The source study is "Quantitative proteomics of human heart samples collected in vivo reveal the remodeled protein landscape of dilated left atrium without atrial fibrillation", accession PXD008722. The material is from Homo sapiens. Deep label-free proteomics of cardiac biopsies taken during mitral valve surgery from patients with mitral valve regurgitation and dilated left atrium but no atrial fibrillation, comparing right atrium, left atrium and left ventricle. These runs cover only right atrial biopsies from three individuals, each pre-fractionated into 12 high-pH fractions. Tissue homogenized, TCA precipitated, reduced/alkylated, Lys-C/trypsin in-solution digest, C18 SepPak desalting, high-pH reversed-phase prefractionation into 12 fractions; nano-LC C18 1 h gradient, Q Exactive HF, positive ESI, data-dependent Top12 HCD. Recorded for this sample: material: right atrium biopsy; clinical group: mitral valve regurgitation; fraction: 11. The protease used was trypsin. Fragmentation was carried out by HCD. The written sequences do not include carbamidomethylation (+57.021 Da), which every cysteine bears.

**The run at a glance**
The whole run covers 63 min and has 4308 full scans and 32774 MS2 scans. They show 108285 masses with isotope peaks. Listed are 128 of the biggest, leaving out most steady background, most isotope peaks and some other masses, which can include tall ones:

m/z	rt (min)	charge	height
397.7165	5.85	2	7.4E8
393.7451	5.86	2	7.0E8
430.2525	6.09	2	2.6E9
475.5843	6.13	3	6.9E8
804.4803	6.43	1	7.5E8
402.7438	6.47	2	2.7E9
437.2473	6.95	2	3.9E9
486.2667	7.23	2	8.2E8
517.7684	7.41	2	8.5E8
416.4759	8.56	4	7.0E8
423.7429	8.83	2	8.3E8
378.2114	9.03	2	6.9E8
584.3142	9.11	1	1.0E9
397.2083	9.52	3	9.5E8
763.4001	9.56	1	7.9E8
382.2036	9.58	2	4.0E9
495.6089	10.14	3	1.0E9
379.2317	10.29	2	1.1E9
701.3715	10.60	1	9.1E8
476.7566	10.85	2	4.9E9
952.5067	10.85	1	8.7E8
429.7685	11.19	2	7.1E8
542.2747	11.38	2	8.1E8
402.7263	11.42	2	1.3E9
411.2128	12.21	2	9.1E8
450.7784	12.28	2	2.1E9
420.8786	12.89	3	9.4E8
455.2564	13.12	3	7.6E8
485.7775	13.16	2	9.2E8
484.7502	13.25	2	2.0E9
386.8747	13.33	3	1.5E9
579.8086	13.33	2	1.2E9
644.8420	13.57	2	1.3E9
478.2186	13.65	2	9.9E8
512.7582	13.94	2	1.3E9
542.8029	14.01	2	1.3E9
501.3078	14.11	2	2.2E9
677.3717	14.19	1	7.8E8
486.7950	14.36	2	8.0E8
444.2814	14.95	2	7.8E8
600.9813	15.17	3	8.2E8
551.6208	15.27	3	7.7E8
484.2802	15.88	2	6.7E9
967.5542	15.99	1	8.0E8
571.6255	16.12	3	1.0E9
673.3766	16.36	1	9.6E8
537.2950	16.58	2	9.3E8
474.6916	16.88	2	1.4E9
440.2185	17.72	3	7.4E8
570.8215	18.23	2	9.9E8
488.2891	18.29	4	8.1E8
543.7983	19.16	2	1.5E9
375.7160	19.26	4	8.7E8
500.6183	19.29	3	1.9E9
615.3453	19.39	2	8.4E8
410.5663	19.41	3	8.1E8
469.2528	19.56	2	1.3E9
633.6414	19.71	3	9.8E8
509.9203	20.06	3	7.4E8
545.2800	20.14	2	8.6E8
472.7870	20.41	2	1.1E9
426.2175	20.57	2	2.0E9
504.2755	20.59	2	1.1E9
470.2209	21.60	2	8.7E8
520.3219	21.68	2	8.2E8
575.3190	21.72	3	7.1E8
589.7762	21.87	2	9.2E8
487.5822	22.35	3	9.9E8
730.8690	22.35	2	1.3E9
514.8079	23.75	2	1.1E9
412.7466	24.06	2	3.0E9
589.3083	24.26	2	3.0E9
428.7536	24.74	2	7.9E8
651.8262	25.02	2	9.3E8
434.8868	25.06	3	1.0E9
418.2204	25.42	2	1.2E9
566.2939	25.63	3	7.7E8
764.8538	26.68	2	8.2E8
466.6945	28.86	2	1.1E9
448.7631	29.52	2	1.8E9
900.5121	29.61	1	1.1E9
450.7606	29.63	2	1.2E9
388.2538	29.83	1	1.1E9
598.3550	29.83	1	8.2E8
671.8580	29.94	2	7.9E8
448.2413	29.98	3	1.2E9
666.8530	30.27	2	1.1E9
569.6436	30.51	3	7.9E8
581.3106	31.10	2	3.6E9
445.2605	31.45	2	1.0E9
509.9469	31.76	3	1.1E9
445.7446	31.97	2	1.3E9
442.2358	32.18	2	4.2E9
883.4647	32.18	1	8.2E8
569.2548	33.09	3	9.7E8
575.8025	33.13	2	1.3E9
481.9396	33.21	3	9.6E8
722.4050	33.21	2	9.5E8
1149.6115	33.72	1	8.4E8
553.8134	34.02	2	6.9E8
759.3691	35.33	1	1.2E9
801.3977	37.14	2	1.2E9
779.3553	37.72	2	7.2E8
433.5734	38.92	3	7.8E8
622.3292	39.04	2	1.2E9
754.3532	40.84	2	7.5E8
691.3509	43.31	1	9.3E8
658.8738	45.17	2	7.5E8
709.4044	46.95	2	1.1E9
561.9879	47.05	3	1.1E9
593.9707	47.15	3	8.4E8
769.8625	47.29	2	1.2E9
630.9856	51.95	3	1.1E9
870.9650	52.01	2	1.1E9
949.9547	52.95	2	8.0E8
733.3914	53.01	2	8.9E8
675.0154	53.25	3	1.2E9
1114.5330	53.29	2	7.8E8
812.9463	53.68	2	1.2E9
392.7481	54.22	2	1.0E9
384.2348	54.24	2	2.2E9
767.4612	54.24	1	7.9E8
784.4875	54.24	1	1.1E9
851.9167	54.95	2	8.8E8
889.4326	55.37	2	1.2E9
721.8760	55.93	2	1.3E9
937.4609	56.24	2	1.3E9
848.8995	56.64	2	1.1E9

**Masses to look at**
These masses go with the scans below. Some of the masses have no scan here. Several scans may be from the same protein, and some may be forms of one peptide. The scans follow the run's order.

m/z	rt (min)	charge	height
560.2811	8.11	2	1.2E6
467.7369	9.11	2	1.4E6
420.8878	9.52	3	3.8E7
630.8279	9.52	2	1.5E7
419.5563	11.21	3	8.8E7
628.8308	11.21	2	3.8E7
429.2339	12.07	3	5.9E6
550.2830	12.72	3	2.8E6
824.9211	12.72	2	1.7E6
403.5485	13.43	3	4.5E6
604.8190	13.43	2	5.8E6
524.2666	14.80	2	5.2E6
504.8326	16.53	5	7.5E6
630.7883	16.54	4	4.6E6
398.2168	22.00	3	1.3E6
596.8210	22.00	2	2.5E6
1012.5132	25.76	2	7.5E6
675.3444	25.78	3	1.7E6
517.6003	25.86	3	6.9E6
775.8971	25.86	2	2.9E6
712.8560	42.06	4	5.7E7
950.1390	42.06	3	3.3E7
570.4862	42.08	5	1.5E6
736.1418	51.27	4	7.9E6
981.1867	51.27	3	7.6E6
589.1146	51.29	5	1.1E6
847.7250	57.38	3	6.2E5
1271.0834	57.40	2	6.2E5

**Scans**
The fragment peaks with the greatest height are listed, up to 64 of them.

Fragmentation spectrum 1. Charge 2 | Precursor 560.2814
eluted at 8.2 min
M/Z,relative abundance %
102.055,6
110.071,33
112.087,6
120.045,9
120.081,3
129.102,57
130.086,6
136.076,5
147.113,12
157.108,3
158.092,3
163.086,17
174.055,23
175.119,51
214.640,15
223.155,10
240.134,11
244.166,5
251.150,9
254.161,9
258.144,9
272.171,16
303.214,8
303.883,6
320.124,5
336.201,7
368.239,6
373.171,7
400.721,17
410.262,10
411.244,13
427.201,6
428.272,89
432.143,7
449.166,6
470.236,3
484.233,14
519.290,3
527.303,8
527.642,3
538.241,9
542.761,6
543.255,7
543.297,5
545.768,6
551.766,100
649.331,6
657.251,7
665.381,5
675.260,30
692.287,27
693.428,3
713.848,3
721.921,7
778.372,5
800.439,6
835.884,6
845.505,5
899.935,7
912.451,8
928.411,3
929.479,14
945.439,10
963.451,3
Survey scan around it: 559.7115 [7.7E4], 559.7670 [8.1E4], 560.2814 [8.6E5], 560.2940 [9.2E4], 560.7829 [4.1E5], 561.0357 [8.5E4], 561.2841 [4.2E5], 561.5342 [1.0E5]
Peak assignments: 551.766 [parent-NH3(2+)]; 428.272 [y3]; 175.119 [y1]; 675.260 [b5-NH3]; 692.287 [b5]; 400.721 [y6(2+)]; 163.086 [a1]; 929.479 [y7]; 411.244 [y3-NH3]; 240.134 [int EK-H2O]; 945.439 [b7]; 410.262 [y3-H2O]; 258.144 [int EK]; 254.161 [int PR]; 912.451 [y7-NH3]; 373.171 [int EKD]; 336.201 [y5(2+)]; 800.439 [y6]; 112.087 [R-NH3 immonium]; 102.055 [E immonium]; 449.166 [b3]; 320.124 [b2]; 543.297 [y4]; 158.092 [y1-NH3]; 157.108 [y1-H2O]; 928.411 [b7-NH3]
Possible identities:
- W(kyn)EEKDPRR [90%]

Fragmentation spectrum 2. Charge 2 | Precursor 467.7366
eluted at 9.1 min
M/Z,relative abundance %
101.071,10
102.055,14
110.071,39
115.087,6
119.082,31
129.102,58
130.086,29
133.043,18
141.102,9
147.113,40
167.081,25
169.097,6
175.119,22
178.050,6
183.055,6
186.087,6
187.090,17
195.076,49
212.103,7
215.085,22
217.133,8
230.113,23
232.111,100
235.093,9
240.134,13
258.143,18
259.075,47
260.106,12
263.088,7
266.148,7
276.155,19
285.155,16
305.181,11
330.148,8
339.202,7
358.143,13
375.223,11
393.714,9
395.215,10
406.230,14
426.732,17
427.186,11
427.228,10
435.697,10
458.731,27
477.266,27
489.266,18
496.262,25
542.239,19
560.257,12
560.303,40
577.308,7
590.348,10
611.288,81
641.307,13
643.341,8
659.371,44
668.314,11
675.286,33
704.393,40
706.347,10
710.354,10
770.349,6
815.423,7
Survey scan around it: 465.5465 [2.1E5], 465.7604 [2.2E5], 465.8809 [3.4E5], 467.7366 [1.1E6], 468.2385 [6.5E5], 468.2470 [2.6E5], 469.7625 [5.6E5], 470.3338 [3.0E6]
Peak assignments: 129.102 [y1-H2O]; 259.075 [b2-NH3]; 659.371 [y6]; 560.303 [y5]; 147.113 [y1]; 130.086 [y1-NH3]; 458.731 [parent-H2O(2+)]; 542.239 [b5-H2O]; 276.155 [y2]; 489.266 [y4]; 258.143 [y2-H2O]; 285.155 [int VAN]; 102.055 [E immonium]; 641.307 [b6-H2O]; 358.143 [b3-NH3]; 375.223 [y3]; 101.071 [a1]; 212.103 [b2-CH4SO]; 770.349 [b7-H2O]
Possible identities:
- QM(ox)VANVEK [99%]

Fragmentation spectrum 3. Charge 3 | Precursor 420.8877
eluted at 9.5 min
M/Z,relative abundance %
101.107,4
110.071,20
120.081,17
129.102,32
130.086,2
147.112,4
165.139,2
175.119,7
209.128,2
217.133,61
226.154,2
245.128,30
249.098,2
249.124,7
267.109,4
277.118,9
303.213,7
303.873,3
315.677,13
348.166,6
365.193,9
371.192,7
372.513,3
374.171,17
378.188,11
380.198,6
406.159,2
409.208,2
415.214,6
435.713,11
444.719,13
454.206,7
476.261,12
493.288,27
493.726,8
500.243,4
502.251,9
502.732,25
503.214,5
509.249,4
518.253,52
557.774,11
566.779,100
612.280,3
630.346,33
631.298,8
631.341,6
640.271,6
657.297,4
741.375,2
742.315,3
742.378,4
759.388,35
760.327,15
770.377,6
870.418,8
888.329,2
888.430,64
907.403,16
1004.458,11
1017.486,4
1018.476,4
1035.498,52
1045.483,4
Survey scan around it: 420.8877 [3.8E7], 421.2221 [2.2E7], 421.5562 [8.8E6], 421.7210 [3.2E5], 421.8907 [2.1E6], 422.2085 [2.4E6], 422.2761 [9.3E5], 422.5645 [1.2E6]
Peak assignments: 566.779 [y8(2+)]; 888.430 [y6]; 217.133 [int PF-CO]; 518.253 [y7(2+)]; 1035.498 [y7]; 759.388 [y5]; 630.346 [y4]; 129.102 [y1-H2O]; 245.128 [int PF]; 493.288 [y3]; 110.071 [H immonium]; 120.081 [F immonium]; 374.171 [int PFE]; 315.677 [y4(2+)]; 444.719 [y6(2+)]; 476.261 [y3-NH3]; 557.774 [b8(2+)]; 435.713 [y6-H2O(2+)]; 378.188 [y8(3+)]; 277.118 [int FE]; 870.418 [y6-H2O]; 303.213 [y2]; 371.192 [y5-H2O(2+)]; 249.124 [int FE-CO]; 380.198 [y5(2+)]; 415.214 [parent-NH3(3+)]; 640.271 [int PFEEH]; 503.214 [int PFEE]; 147.112 [y1]; 1018.476 [y7-NH3]; 509.249 [y7-H2O(2+)]; 267.109 [int EH]; 101.107 [a1]; 1017.486 [y7-H2O]; 130.086 [y1-NH3]; 741.375 [y5-H2O]; 249.098 [int EH-H2O]; 226.154 [b2]; 406.159 [int FEE]; 209.128 [b2-NH3]
Possible identities:
- KPFEEHW(kyn)RK [90%]

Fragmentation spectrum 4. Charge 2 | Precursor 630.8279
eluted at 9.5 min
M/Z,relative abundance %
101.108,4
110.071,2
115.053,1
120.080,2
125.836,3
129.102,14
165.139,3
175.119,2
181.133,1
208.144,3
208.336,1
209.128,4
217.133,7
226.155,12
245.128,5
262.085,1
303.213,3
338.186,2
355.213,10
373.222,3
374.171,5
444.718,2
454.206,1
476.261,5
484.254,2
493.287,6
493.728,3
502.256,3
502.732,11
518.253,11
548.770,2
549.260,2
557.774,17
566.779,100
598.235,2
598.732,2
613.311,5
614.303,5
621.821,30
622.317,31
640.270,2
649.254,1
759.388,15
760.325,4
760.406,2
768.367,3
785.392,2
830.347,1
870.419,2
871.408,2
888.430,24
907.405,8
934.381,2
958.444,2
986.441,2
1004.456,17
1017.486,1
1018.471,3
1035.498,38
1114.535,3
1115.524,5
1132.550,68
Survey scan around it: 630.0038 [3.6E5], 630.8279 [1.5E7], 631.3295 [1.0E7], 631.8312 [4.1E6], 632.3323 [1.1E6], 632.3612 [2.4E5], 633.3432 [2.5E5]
The same neutral mass as scan 3, at another charge and at about the same time. The peaks in common include that scan's y2, y3, y5, y6, y6(2+), y7, y7(2+) and y8(2+).
Peak assignments: 566.779 [y8(2+)]; 1132.550 [y8]; 1035.498 [y7]; 622.317 [parent-NH3(2+)]; 621.821 [parent-H2O(2+)]; 888.430 [y6]; 557.774 [b8(2+)]; 759.388 [y5]; 129.102 [y1-H2O]; 226.155 [b2]; 518.253 [y7(2+)]; 355.213 [b3-H2O]; 217.133 [int PF-CO]; 493.287 [y3]; 1115.524 [y8-NH3]; 245.128 [int PF]; 374.171 [int PFE]; 476.261 [y3-NH3]; 209.128 [b2-NH3]; 101.108 [a1]; 303.213 [y2]; 373.222 [b3]; 768.367 [b6]; 208.144 [b2-H2O]; 1114.535 [b8]; 1018.471 [y7-NH3]; 549.260 [b8-NH3(2+)]; 110.071 [H immonium]; 444.718 [y6(2+)]; 870.419 [y6-H2O]; 640.270 [int PFEEH]; 120.080 [F immonium]; 548.770 [b8-H2O(2+)]; 958.444 [b7]; 871.408 [y6-NH3]; 484.254 [b4-H2O]; 1017.486 [y7-H2O]; 830.347 [int PFEEHW(kyn)]
Possible identities:
- KPFEEHW(kyn)RK [90%]

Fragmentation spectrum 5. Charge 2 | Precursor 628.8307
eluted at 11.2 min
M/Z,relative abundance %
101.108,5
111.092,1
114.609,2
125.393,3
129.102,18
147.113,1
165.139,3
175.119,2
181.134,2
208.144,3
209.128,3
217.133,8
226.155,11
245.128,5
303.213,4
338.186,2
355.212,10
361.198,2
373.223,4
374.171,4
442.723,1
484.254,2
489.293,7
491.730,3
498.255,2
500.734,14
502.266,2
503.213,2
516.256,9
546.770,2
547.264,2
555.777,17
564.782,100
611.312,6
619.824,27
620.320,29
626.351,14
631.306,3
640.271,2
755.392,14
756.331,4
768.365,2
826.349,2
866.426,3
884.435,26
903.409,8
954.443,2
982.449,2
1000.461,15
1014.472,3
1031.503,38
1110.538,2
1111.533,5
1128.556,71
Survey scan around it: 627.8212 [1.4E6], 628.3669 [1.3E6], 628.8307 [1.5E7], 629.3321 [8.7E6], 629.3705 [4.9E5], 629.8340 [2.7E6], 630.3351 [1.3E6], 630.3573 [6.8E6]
Compared with scan 4, this peptide measures about 3.99 Da lighter. Shared peaks include scan 4's b2, b3, b6 and y2. Shifted by that mass, divided by the ion's charge: that scan's b7 to 954.443, b8 to 1110.538, b8(2+) to 555.777, y3 to 489.293, y5 to 755.392.
Peak assignments: 564.782 [y8(2+)]; 1128.556 [y8]; 1031.503 [y7]; 620.320 [parent-NH3(2+)]; 619.824 [parent-H2O(2+)]; 884.435 [y6]; 129.102 [y1-H2O]; 555.777 [b8(2+)]; 755.392 [y5]; 626.351 [y4]; 226.155 [b2]; 355.212 [b3-H2O]; 516.256 [y7(2+)]; 217.133 [int PF-CO]; 489.293 [y3]; 1111.533 [y8-NH3]; 245.128 [int PF]; 101.108 [a1]; 374.171 [int PFE]; 303.213 [y2]; 373.223 [b3]; 631.306 [b5]; 209.128 [b2-NH3]; 1014.472 [y7-NH3]; 208.144 [b2-H2O]; 866.426 [y6-H2O]; 484.254 [b4-H2O]; 768.365 [b6]; 547.264 [b8-NH3(2+)]; 502.266 [b4]; 954.443 [b7]; 503.213 [int PFEE]; 826.349 [int PFEEHW]; 640.271 [int PFEEH]; 546.770 [b8-H2O(2+)]; 1110.538 [b8]; 442.723 [y6(2+)]; 147.113 [y1]
Possible identities:
- KPFEEHWRK [99%]

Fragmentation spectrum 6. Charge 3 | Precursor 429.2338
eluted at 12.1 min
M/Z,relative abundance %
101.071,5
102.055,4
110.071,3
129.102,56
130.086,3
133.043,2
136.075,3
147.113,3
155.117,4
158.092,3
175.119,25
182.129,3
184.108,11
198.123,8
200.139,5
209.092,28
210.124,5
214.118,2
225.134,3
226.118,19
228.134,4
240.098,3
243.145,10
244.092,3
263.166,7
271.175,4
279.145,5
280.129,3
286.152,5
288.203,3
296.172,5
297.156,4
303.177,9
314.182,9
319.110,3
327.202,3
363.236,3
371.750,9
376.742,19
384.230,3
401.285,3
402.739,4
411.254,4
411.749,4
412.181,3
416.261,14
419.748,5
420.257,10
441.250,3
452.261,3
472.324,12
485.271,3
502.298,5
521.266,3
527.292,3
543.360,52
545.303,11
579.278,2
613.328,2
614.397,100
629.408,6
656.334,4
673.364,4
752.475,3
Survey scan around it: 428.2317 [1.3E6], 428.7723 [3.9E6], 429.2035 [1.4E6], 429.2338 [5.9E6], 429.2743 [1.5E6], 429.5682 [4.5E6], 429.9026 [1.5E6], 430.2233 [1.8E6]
Peak assignments: 175.119 [y1]; 416.261 [y3]; 545.303 [y4]; 303.177 [y2]; 286.152 [y2-NH3]; 101.071 [Q immonium]; 102.055 [E immonium]; 673.364 [y5]; 656.334 [y5-NH3]; 527.292 [y4-H2O]; 485.271 [b4]; 158.092 [y1-NH3]; 613.328 [b5]
Possible identities:
- KLNEQQELQR [80%]
- KNLEQQELQR [10%]
These differ by one swap of neighbours.
Likely interfering peptide: NKAAALLR, 2+, precursor 428.77. Ions: 243.145 [b2]; 288.203 [y2]; 314.182 [b3]; 401.285 [y3]; 472.324 [y4]; 543.360 [y5]; 614.397 [y6]

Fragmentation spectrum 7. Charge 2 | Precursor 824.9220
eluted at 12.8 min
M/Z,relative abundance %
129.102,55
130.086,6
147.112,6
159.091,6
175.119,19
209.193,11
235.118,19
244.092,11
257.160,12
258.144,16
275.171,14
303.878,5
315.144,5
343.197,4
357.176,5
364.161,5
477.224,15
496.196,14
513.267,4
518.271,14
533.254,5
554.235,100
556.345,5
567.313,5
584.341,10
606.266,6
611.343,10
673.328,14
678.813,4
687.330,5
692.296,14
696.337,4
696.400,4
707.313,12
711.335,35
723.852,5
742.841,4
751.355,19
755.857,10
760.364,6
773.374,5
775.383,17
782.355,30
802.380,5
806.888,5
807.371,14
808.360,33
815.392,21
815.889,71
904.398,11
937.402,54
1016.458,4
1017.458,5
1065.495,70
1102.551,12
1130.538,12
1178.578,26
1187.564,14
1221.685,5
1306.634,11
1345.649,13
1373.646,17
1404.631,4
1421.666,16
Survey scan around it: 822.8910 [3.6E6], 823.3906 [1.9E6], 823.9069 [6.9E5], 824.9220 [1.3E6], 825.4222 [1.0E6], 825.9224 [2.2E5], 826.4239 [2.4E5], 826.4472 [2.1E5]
Peak assignments: 1065.495 [y9]; 937.402 [y8]; 711.335 [y12(2+)]; 808.360 [y7]; 1178.578 [y10]; 175.119 [y1]; 775.383 [y13(2+)]; 1421.666 [y12]; 477.224 [y4]; 707.313 [y6]; 1306.634 [y11]; 584.341 [b5]; 606.266 [y5]; 357.176 [int N(deam)QL]; 567.313 [b5-NH3]; 556.345 [a5]; 533.254 [y9(2+)]; 1404.631 [y12-NH3]; 343.197 [b3]
Possible identities:
- VKN(deam)QLKETTEAACR [99%]

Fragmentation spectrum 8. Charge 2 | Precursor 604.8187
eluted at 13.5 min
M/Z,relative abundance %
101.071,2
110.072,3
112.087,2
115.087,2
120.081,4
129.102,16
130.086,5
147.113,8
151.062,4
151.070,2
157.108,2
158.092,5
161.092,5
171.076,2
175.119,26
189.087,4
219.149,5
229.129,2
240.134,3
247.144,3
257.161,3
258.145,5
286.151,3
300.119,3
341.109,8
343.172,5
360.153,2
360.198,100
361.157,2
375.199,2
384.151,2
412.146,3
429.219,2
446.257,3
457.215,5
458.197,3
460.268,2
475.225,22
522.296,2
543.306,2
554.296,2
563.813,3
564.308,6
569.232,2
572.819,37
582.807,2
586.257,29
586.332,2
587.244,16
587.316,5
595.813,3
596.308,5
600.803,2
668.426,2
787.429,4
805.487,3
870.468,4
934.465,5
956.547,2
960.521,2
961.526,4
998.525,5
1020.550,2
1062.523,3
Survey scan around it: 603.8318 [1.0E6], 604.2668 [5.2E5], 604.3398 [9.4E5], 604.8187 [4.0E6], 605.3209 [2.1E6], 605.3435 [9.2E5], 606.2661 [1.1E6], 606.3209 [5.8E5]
Peak assignments: 572.819 [parent-CH4SO(2+)]; 129.102 [y1-H2O]; 147.113 [y1]; 934.465 [b8]; 596.308 [parent-NH3(2+)]; 587.316 [b5]; 161.092 [a2]; 258.145 [y2-NH3]; 998.525 [b9-CH4SO]; 130.086 [y1-NH3]; 189.087 [b2]; 870.468 [b8-CH4SO]; 787.429 [b7]; 595.813 [parent-H2O(2+)]; 300.119 [b3-H2O]; 1062.523 [b9]; 257.161 [y2-H2O]; 446.257 [y7(2+)]; 101.071 [Q immonium]; 1020.550 [y8]; 112.087 [R-NH3 immonium]; 956.547 [y8-CH4SO]; 522.296 [y9-CH4SO(2+)]; 171.076 [b2-H2O]; 554.296 [y9(2+)]
Possible identities:
- TSELRLSM(ox)QK [90%]

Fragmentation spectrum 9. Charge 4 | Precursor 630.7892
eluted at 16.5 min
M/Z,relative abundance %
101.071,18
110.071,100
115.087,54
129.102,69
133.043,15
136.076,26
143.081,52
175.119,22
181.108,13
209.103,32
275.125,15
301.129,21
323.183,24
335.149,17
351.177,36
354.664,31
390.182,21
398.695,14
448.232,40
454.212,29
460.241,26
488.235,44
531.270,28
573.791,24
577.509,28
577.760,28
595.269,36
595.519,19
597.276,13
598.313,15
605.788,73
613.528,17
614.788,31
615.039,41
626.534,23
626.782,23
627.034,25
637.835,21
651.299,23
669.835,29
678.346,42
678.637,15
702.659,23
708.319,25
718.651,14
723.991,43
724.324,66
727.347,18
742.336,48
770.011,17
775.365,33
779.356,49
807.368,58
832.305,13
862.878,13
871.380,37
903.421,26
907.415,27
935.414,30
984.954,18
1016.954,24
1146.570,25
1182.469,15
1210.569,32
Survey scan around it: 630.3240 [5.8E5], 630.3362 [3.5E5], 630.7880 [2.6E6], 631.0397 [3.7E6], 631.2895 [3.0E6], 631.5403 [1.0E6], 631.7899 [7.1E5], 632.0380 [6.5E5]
Peak assignments: 110.071 [H immonium]; 605.788 [y9(2+)]; 724.324 [y17(3+) 13C]; 807.368 [y12(2+)]; 115.087 [a2]; 143.081 [b2]; 779.356 [b8]; 742.336 [y5]; 488.235 [b5]; 723.991 [y17(3+)]; 615.039 [parent-CH4SO(4+) 13C]; 448.232 [y3]; 871.380 [y6]; 595.269 [y4]; 351.177 [b4]; 775.365 [y12-CH4SO(2+)]; 209.103 [int AH]; 1210.569 [y9]; 614.788 [parent-CH4SO(4+)]; 354.664 [b7(2+)]; 935.414 [y15(2+)]; 669.835 [y10(2+)]; 454.212 [b9(2+)]; 577.760 [y18(4+) 13C]; 531.270 [y4-CH4SO]; 577.509 [y18(4+)]; 907.415 [b9]; 136.076 [Y immonium]; 903.421 [y15-CH4SO(2+)]; 460.241 [a5]; 627.034 [parent-NH3(4+) 13C2]; 708.319 [b7]; 1146.570 [y9-CH4SO]; 573.791 [y9-CH4SO(2+)]; 1016.954 [y16(2+)]; 323.183 [a4]; 651.299 [b6]; 626.534 [parent-NH3(4+)]; 626.782 [parent-NH3(4+) 13C]; 175.119 [y1]; 301.129 [int HY]; 390.182 [b8(2+)]; 637.835 [y10-CH4SO(2+)]; 727.347 [y11(2+)]; 101.071 [Q immonium]; 984.954 [y16-CH4SO(2+)]; 335.149 [y2]; 133.043 [C(cam) immonium]; 275.125 [int HH]; 1182.469 [b11]; 862.878 [y13-NH3(2+)]; 597.276 [y9-NH3(2+)]; 181.108 [int AH-CO]
Possible identities:
- AAAHHYGAQCDKPNKEFM(ox)LCR [99%]

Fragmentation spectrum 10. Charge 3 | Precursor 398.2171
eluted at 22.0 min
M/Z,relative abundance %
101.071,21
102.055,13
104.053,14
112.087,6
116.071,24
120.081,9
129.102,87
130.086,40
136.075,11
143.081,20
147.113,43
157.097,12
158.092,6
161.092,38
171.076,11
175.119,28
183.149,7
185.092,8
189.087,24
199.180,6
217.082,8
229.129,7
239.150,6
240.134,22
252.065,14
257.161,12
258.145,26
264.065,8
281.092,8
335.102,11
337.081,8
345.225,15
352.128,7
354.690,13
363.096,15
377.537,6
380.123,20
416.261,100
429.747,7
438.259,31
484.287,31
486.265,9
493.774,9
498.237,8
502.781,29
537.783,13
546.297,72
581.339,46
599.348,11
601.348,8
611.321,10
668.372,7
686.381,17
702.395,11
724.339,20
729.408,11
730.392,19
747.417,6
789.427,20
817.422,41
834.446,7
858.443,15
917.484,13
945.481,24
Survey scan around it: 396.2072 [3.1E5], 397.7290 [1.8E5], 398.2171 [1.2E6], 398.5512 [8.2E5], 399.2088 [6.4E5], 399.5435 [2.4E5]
Relative to scan 8, the neutral mass is about 15.99 Da lighter. Shared peaks include scan 8's b2 and y1. Shifted by that mass, divided by the ion's charge: that scan's y7(2+) to 438.259, y9(2+) to 546.297.
Peak assignments: 129.102 [y1-H2O]; 546.297 [y9(2+)]; 147.113 [y1]; 130.086 [y1-NH3]; 161.092 [a2]; 438.259 [y7(2+)]; 502.781 [y8(2+)]; 258.145 [y2-NH3]; 189.087 [b2]; 101.071 [Q immonium]; 104.053 [M immonium]; 537.783 [y9-NH3(2+)]; 102.055 [E immonium]; 257.161 [y2-H2O]; 171.076 [b2-H2O]; 486.265 [int SELR]; 493.774 [y8-H2O(2+)]; 429.747 [y7-NH3(2+)]; 112.087 [R-NH3 immonium]
Possible identities:
- TSELRLSMQK [90%]

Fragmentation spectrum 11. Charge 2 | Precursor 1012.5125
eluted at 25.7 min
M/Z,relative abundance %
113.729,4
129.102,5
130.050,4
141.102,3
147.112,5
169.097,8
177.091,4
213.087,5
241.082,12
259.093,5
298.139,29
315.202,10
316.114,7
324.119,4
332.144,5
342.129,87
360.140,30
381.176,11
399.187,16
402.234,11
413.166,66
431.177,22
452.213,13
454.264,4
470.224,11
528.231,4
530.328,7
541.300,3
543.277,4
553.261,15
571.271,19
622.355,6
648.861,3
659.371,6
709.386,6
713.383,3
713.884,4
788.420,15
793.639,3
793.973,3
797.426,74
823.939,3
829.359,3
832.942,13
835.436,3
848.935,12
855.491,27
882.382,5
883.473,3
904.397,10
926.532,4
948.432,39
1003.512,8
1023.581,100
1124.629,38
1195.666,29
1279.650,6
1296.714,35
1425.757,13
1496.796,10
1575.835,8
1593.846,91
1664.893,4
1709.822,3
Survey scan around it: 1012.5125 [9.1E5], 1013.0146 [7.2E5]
Peak assignments: 1023.581 [y10]; 1593.846 [y16]; 342.129 [b3-H2O]; 797.426 [y16(2+)]; 413.166 [b4-H2O]; 1124.629 [y11]; 1296.714 [y13]; 360.140 [b3]; 1195.666 [y12]; 298.139 [int PAE]; 855.491 [y8]; 431.177 [b4]; 571.271 [int PAETAT]; 399.187 [int ETAP]; 788.420 [y16-H2O(2+)]; 1425.757 [y14]; 832.942 [y17(2+)]; 241.082 [b2-H2O]; 402.234 [y4]; 470.224 [int PAETA]; 315.202 [y3]; 1496.796 [y15]; 1003.512 [parent-H2O(2+)]; 169.097 [int AP]; 1575.835 [y16-H2O]; 530.328 [y5]; 622.355 [int PAPVEK]; 659.371 [y6]; 259.093 [b2]; 129.102 [y1-H2O]; 332.144 [a3]; 147.112 [y1]; 882.382 [b9-H2O]; 1664.893 [y17]; 454.264 [int PVEK]; 926.532 [y9]; 713.884 [y14(2+) 13C]; 130.050 [b1]; 528.231 [b5]; 1709.822 [b17]; 883.473 [y18(2+)]; 713.383 [y14(2+)]; 141.102 [int AP-CO]; 541.300 [int PVEKS]; 823.939 [y17-H2O(2+)]; 648.861 [y13(2+)]; 829.359 [b8]
Possible identities:
- (ac)-SETAPAETATPAPVEKSPAK [99%]

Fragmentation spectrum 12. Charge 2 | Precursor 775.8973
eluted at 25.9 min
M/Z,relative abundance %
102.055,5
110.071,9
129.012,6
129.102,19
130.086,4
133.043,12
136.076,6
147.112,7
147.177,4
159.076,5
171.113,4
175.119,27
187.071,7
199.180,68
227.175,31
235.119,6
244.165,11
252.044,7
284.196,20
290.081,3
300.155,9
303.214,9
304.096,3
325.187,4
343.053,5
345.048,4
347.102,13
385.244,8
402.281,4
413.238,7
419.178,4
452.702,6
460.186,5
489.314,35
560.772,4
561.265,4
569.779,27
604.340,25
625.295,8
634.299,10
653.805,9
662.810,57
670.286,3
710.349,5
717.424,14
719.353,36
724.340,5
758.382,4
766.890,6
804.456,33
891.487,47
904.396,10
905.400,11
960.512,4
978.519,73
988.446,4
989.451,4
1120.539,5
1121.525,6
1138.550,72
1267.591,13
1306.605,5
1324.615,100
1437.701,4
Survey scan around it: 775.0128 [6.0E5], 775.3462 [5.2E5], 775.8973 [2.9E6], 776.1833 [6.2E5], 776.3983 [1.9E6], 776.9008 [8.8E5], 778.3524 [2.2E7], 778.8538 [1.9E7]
Peak assignments: 1324.615 [y12]; 978.519 [y9]; 1138.550 [y10]; 199.180 [a2]; 662.810 [y12(2+)]; 891.487 [y8]; 719.353 [y13(2+)]; 489.314 [y4]; 804.456 [y7]; 227.175 [b2]; 569.779 [y10(2+)]; 175.119 [y1]; 604.340 [y5]; 284.196 [b3]; 717.424 [y6]; 1267.591 [y11]; 347.102 [int GEC]; 133.043 [C(cam) immonium]; 634.299 [y11(2+)]; 300.155 [int LGE]; 303.214 [y2]; 653.805 [y12-H2O(2+)]; 385.244 [a4]; 625.295 [y11-H2O(2+)]; 413.238 [b4]; 187.071 [int GE]; 1121.525 [y10-NH3]; 766.890 [parent-H2O(2+)]; 1306.605 [y12-H2O]; 102.055 [E immonium]; 1120.539 [y10-H2O]; 460.186 [int LGEC]; 159.076 [int GE-CO]; 710.349 [y13-H2O(2+)]; 1437.701 [y13]; 560.772 [y10-H2O(2+)]; 402.281 [y3]; 171.113 [int LG]; 960.512 [y9-H2O]; 561.265 [y10-NH3(2+)]; 290.081 [int EC]
Possible identities:
- LLGECSSSIDSVKR [99%]

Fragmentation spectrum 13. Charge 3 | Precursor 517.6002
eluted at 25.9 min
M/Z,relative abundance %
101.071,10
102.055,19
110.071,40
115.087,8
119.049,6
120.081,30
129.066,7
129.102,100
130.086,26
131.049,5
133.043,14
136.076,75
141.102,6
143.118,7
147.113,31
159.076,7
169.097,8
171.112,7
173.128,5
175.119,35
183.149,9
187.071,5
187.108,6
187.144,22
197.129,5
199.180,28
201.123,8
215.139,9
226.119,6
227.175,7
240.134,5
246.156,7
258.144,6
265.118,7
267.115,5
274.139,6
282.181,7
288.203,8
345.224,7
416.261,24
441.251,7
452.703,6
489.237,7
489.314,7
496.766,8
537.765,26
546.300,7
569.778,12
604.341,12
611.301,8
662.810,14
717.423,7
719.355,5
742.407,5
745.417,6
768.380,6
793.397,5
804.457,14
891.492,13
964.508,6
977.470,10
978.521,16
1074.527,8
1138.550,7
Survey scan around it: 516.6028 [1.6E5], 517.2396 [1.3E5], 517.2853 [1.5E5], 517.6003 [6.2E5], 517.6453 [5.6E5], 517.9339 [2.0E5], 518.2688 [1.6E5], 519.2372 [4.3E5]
The same neutral mass as scan 12, in a different charge state and at about the same time. Recurring here: scan 12's y6, y7, y8, y9, y10, y10(2+), y12(2+) and y13(2+).
Peak assignments: 175.119 [y1]; 199.180 [a2]; 102.055 [E immonium]; 978.521 [y9]; 662.810 [y12(2+)]; 804.457 [y7]; 133.043 [C(cam) immonium]; 891.492 [y8]; 604.341 [y5]; 569.778 [y10(2+)]; 489.314 [y4]; 717.423 [y6]; 1138.550 [y10]; 227.175 [b2]; 719.355 [y13(2+)]
Possible identities:
- LLGECSSSIDSVKR [99%]

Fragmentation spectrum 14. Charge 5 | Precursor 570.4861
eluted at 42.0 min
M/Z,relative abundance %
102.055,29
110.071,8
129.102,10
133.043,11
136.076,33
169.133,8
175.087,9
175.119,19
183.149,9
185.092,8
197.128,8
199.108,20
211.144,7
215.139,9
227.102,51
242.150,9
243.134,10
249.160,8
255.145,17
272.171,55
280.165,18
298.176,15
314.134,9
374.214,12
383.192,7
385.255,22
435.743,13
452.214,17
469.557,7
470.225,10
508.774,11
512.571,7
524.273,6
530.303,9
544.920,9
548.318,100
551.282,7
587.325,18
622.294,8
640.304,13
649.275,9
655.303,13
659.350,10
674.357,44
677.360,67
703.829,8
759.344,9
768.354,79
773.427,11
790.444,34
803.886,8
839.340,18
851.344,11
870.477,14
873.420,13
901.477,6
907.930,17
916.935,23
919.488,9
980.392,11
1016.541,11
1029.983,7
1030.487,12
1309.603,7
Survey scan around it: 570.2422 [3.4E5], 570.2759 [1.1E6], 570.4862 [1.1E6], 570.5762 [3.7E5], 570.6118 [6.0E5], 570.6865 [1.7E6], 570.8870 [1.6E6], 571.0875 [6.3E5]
Peak assignments: 548.318 [y4]; 768.354 [b14(2+)]; 677.360 [y5]; 272.171 [y2]; 227.102 [int PE]; 790.444 [y6]; 136.076 [Y immonium]; 102.055 [E immonium]; 916.935 [b17(2+)]; 385.255 [y3]; 199.108 [int PE-CO]; 175.119 [y1]; 280.165 [int PLS-H2O]; 907.930 [b17-H2O(2+)]; 255.145 [y2-NH3]; 298.176 [int PLS]; 873.420 [b16(2+)]; 655.303 [b12(2+)]; 640.304 [b6]; 1030.487 [b19(2+) 13C]; 1016.541 [y8]; 508.774 [y8(2+)]; 243.134 [int EL]; 659.350 [y5-H2O]; 314.134 [int SPE]; 215.139 [int EL-CO]; 183.149 [int PL-CO]; 242.150 [b2]; 544.920 [b15(3+)]; 919.488 [y7]; 759.344 [b14-H2O(2+)]; 110.071 [H immonium]; 622.294 [b6-H2O]; 185.092 [int SP]; 703.829 [b13(2+)]; 1029.983 [b19(2+)]; 512.571 [b14(3+)]; 469.557 [b13(3+)]; 1309.603 [b12]; 211.144 [int PL]; 524.273 [int PEPLS]; 901.477 [y7-H2O]
Possible identities:
- LQSHSSPEGKEEPEPLSPELEYIPR [99%]

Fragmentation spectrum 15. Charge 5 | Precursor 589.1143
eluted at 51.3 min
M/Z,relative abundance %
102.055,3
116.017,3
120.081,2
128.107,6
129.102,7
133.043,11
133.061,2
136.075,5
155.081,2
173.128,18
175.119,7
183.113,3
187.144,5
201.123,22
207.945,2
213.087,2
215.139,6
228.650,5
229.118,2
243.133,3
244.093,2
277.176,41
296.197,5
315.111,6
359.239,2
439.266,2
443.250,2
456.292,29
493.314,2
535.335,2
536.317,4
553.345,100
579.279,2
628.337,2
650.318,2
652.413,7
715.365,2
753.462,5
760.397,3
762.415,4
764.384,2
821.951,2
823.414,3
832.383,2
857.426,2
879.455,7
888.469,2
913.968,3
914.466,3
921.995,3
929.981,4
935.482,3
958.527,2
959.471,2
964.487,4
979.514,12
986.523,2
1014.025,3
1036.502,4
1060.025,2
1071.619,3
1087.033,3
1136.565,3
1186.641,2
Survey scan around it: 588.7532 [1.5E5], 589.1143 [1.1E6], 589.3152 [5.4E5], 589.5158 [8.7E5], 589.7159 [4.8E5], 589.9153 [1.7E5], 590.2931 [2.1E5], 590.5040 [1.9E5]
Peak assignments: 553.345 [y5]; 277.176 [y5(2+)]; 456.292 [y4]; 201.123 [b2]; 173.128 [a2]; 979.514 [b17(2+)]; 133.043 [C(cam) immonium]; 175.119 [y1]; 652.413 [y6]; 215.139 [int TL]; 228.650 [y4(2+)]; 187.144 [int TL-CO]; 753.462 [y7]; 136.075 [Y immonium]; 296.197 [b3-H2O]; 536.317 [b9(2+)]; 762.415 [b6]; 1136.565 [b20-H2O(2+)]; 1071.619 [b9]; 183.113 [b2-H2O]; 102.055 [E immonium]; 243.133 [int LE]; 921.995 [b16(2+)]; 1186.641 [b10]; 443.250 [b4]; 359.239 [y3]; 958.527 [b8]; 229.118 [int ID]; 650.318 [y12(2+)]; 244.093 [int NE]; 439.266 [y4-NH3]
Possible identities:
- VTLEYRPVIDKTLNEADCATVPPAIR [99%]

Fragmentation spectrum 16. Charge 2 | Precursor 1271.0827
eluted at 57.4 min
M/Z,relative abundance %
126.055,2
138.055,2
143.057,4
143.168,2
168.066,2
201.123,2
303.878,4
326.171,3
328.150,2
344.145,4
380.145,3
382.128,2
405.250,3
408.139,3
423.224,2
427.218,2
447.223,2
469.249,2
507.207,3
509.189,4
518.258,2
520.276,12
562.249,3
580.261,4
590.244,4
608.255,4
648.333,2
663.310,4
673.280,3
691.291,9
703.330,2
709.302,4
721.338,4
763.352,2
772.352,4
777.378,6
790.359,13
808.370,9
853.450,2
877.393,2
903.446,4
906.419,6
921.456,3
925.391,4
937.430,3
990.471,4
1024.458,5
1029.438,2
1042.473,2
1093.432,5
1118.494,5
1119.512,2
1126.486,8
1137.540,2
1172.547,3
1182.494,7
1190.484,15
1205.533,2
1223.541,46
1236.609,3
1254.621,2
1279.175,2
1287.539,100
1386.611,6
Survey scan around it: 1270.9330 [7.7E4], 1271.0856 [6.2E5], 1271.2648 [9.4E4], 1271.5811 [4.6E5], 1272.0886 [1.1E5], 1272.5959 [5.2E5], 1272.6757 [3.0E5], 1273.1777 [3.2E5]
Peak assignments: 1287.539 [y11]; 1223.541 [y11-CH4SO]; 1190.484 [y10]; 790.359 [b7-H2O]; 520.276 [int PPPLD]; 808.370 [b7]; 691.291 [b6-H2O]; 1126.486 [y10-CH4SO]; 1386.611 [y12]; 1093.432 [y9]; 709.302 [b6]; 344.145 [int DEV]; 990.471 [b9-H2O]; 903.446 [b8-H2O]; 580.261 [b5]; 509.189 [int TYDE]; 921.456 [b8]; 405.250 [int PPPL]; 562.249 [b5-H2O]; 408.139 [int YDE]; 507.207 [int YDEV]; 380.145 [int TYD]; 1236.609 [b11-H2O]; 326.171 [int PLD]; 1254.621 [b11]; 1137.540 [b10-H2O]; 423.224 [int PPLD]; 1029.438 [y9-CH4SO]; 201.123 [b2]; 447.223 [b4-H2O]; 382.128 [y3]; 648.333 [int PPPLDQ]
Possible identities:
- SLTYDEVISFVPPPLDQEEM(ox)ES [90%]

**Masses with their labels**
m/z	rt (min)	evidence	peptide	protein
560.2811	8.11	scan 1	W(kyn)EEKDPRR	NDUFA8
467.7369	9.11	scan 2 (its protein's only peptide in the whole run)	QM(ox)VANVEK	VTI1A (rests on one peptide)
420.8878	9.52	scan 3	KPFEEHW(kyn)RK	SDHA
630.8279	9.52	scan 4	KPFEEHW(kyn)RK	SDHA
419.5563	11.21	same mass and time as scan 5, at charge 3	KPFEEHWRK	SDHA
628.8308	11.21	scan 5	KPFEEHWRK	SDHA
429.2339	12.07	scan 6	KLNEQQELQR (uncertain)	SYNE1, if the peptide is right
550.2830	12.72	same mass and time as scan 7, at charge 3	VKN(deam)QLKETTEAACR	GSTK1
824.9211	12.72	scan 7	VKN(deam)QLKETTEAACR	GSTK1
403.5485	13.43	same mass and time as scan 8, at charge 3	TSELRLSM(ox)QK	SDHA
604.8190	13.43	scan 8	TSELRLSM(ox)QK	SDHA
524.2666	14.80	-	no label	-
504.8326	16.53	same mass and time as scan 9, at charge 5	AAAHHYGAQCDKPNKEFM(ox)LCR	NDUFA8
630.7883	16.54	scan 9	AAAHHYGAQCDKPNKEFM(ox)LCR	NDUFA8
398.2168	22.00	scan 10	TSELRLSMQK	SDHA
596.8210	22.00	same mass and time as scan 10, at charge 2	TSELRLSMQK	SDHA
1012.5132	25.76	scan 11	(ac)-SETAPAETATPAPVEKSPAK	H1-5
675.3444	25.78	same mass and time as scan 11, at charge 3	(ac)-SETAPAETATPAPVEKSPAK	H1-5
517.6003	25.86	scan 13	LLGECSSSIDSVKR	SYNE1
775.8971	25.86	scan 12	LLGECSSSIDSVKR	SYNE1
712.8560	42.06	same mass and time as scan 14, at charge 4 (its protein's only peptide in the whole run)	LQSHSSPEGKEEPEPLSPELEYIPR	PNKD (or a close relative) (rests on one peptide)
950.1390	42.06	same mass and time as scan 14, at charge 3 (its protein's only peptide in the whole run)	LQSHSSPEGKEEPEPLSPELEYIPR	PNKD (or a close relative) (rests on one peptide)
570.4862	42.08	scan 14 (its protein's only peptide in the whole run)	LQSHSSPEGKEEPEPLSPELEYIPR	PNKD (or a close relative) (rests on one peptide)
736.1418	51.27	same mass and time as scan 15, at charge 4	VTLEYRPVIDKTLNEADCATVPPAIR	SDHA
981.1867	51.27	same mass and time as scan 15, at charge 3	VTLEYRPVIDKTLNEADCATVPPAIR	SDHA
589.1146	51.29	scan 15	VTLEYRPVIDKTLNEADCATVPPAIR	SDHA
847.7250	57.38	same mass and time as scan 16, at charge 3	SLTYDEVISFVPPPLDQEEM(ox)ES	MAPK14
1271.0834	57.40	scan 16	SLTYDEVISFVPPPLDQEEM(ox)ES	MAPK14

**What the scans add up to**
- Scans 1 and 9: 2 peptides of NADH dehydrogenase [ubiquinone] 1 alpha subcomplex subunit 8 (NDUFA8, P51970). These scans cover residues 27-55 of its 172 residues.
- Scans 3, 4, 5, 8, 10 and 15: 3 peptides of Succinate dehydrogenase [ubiquinone] flavoprotein subunit, mitochondrial (SDHA, P31040). These scans cover residues 508-517, 616-624 and 637-662 of its 664 residues.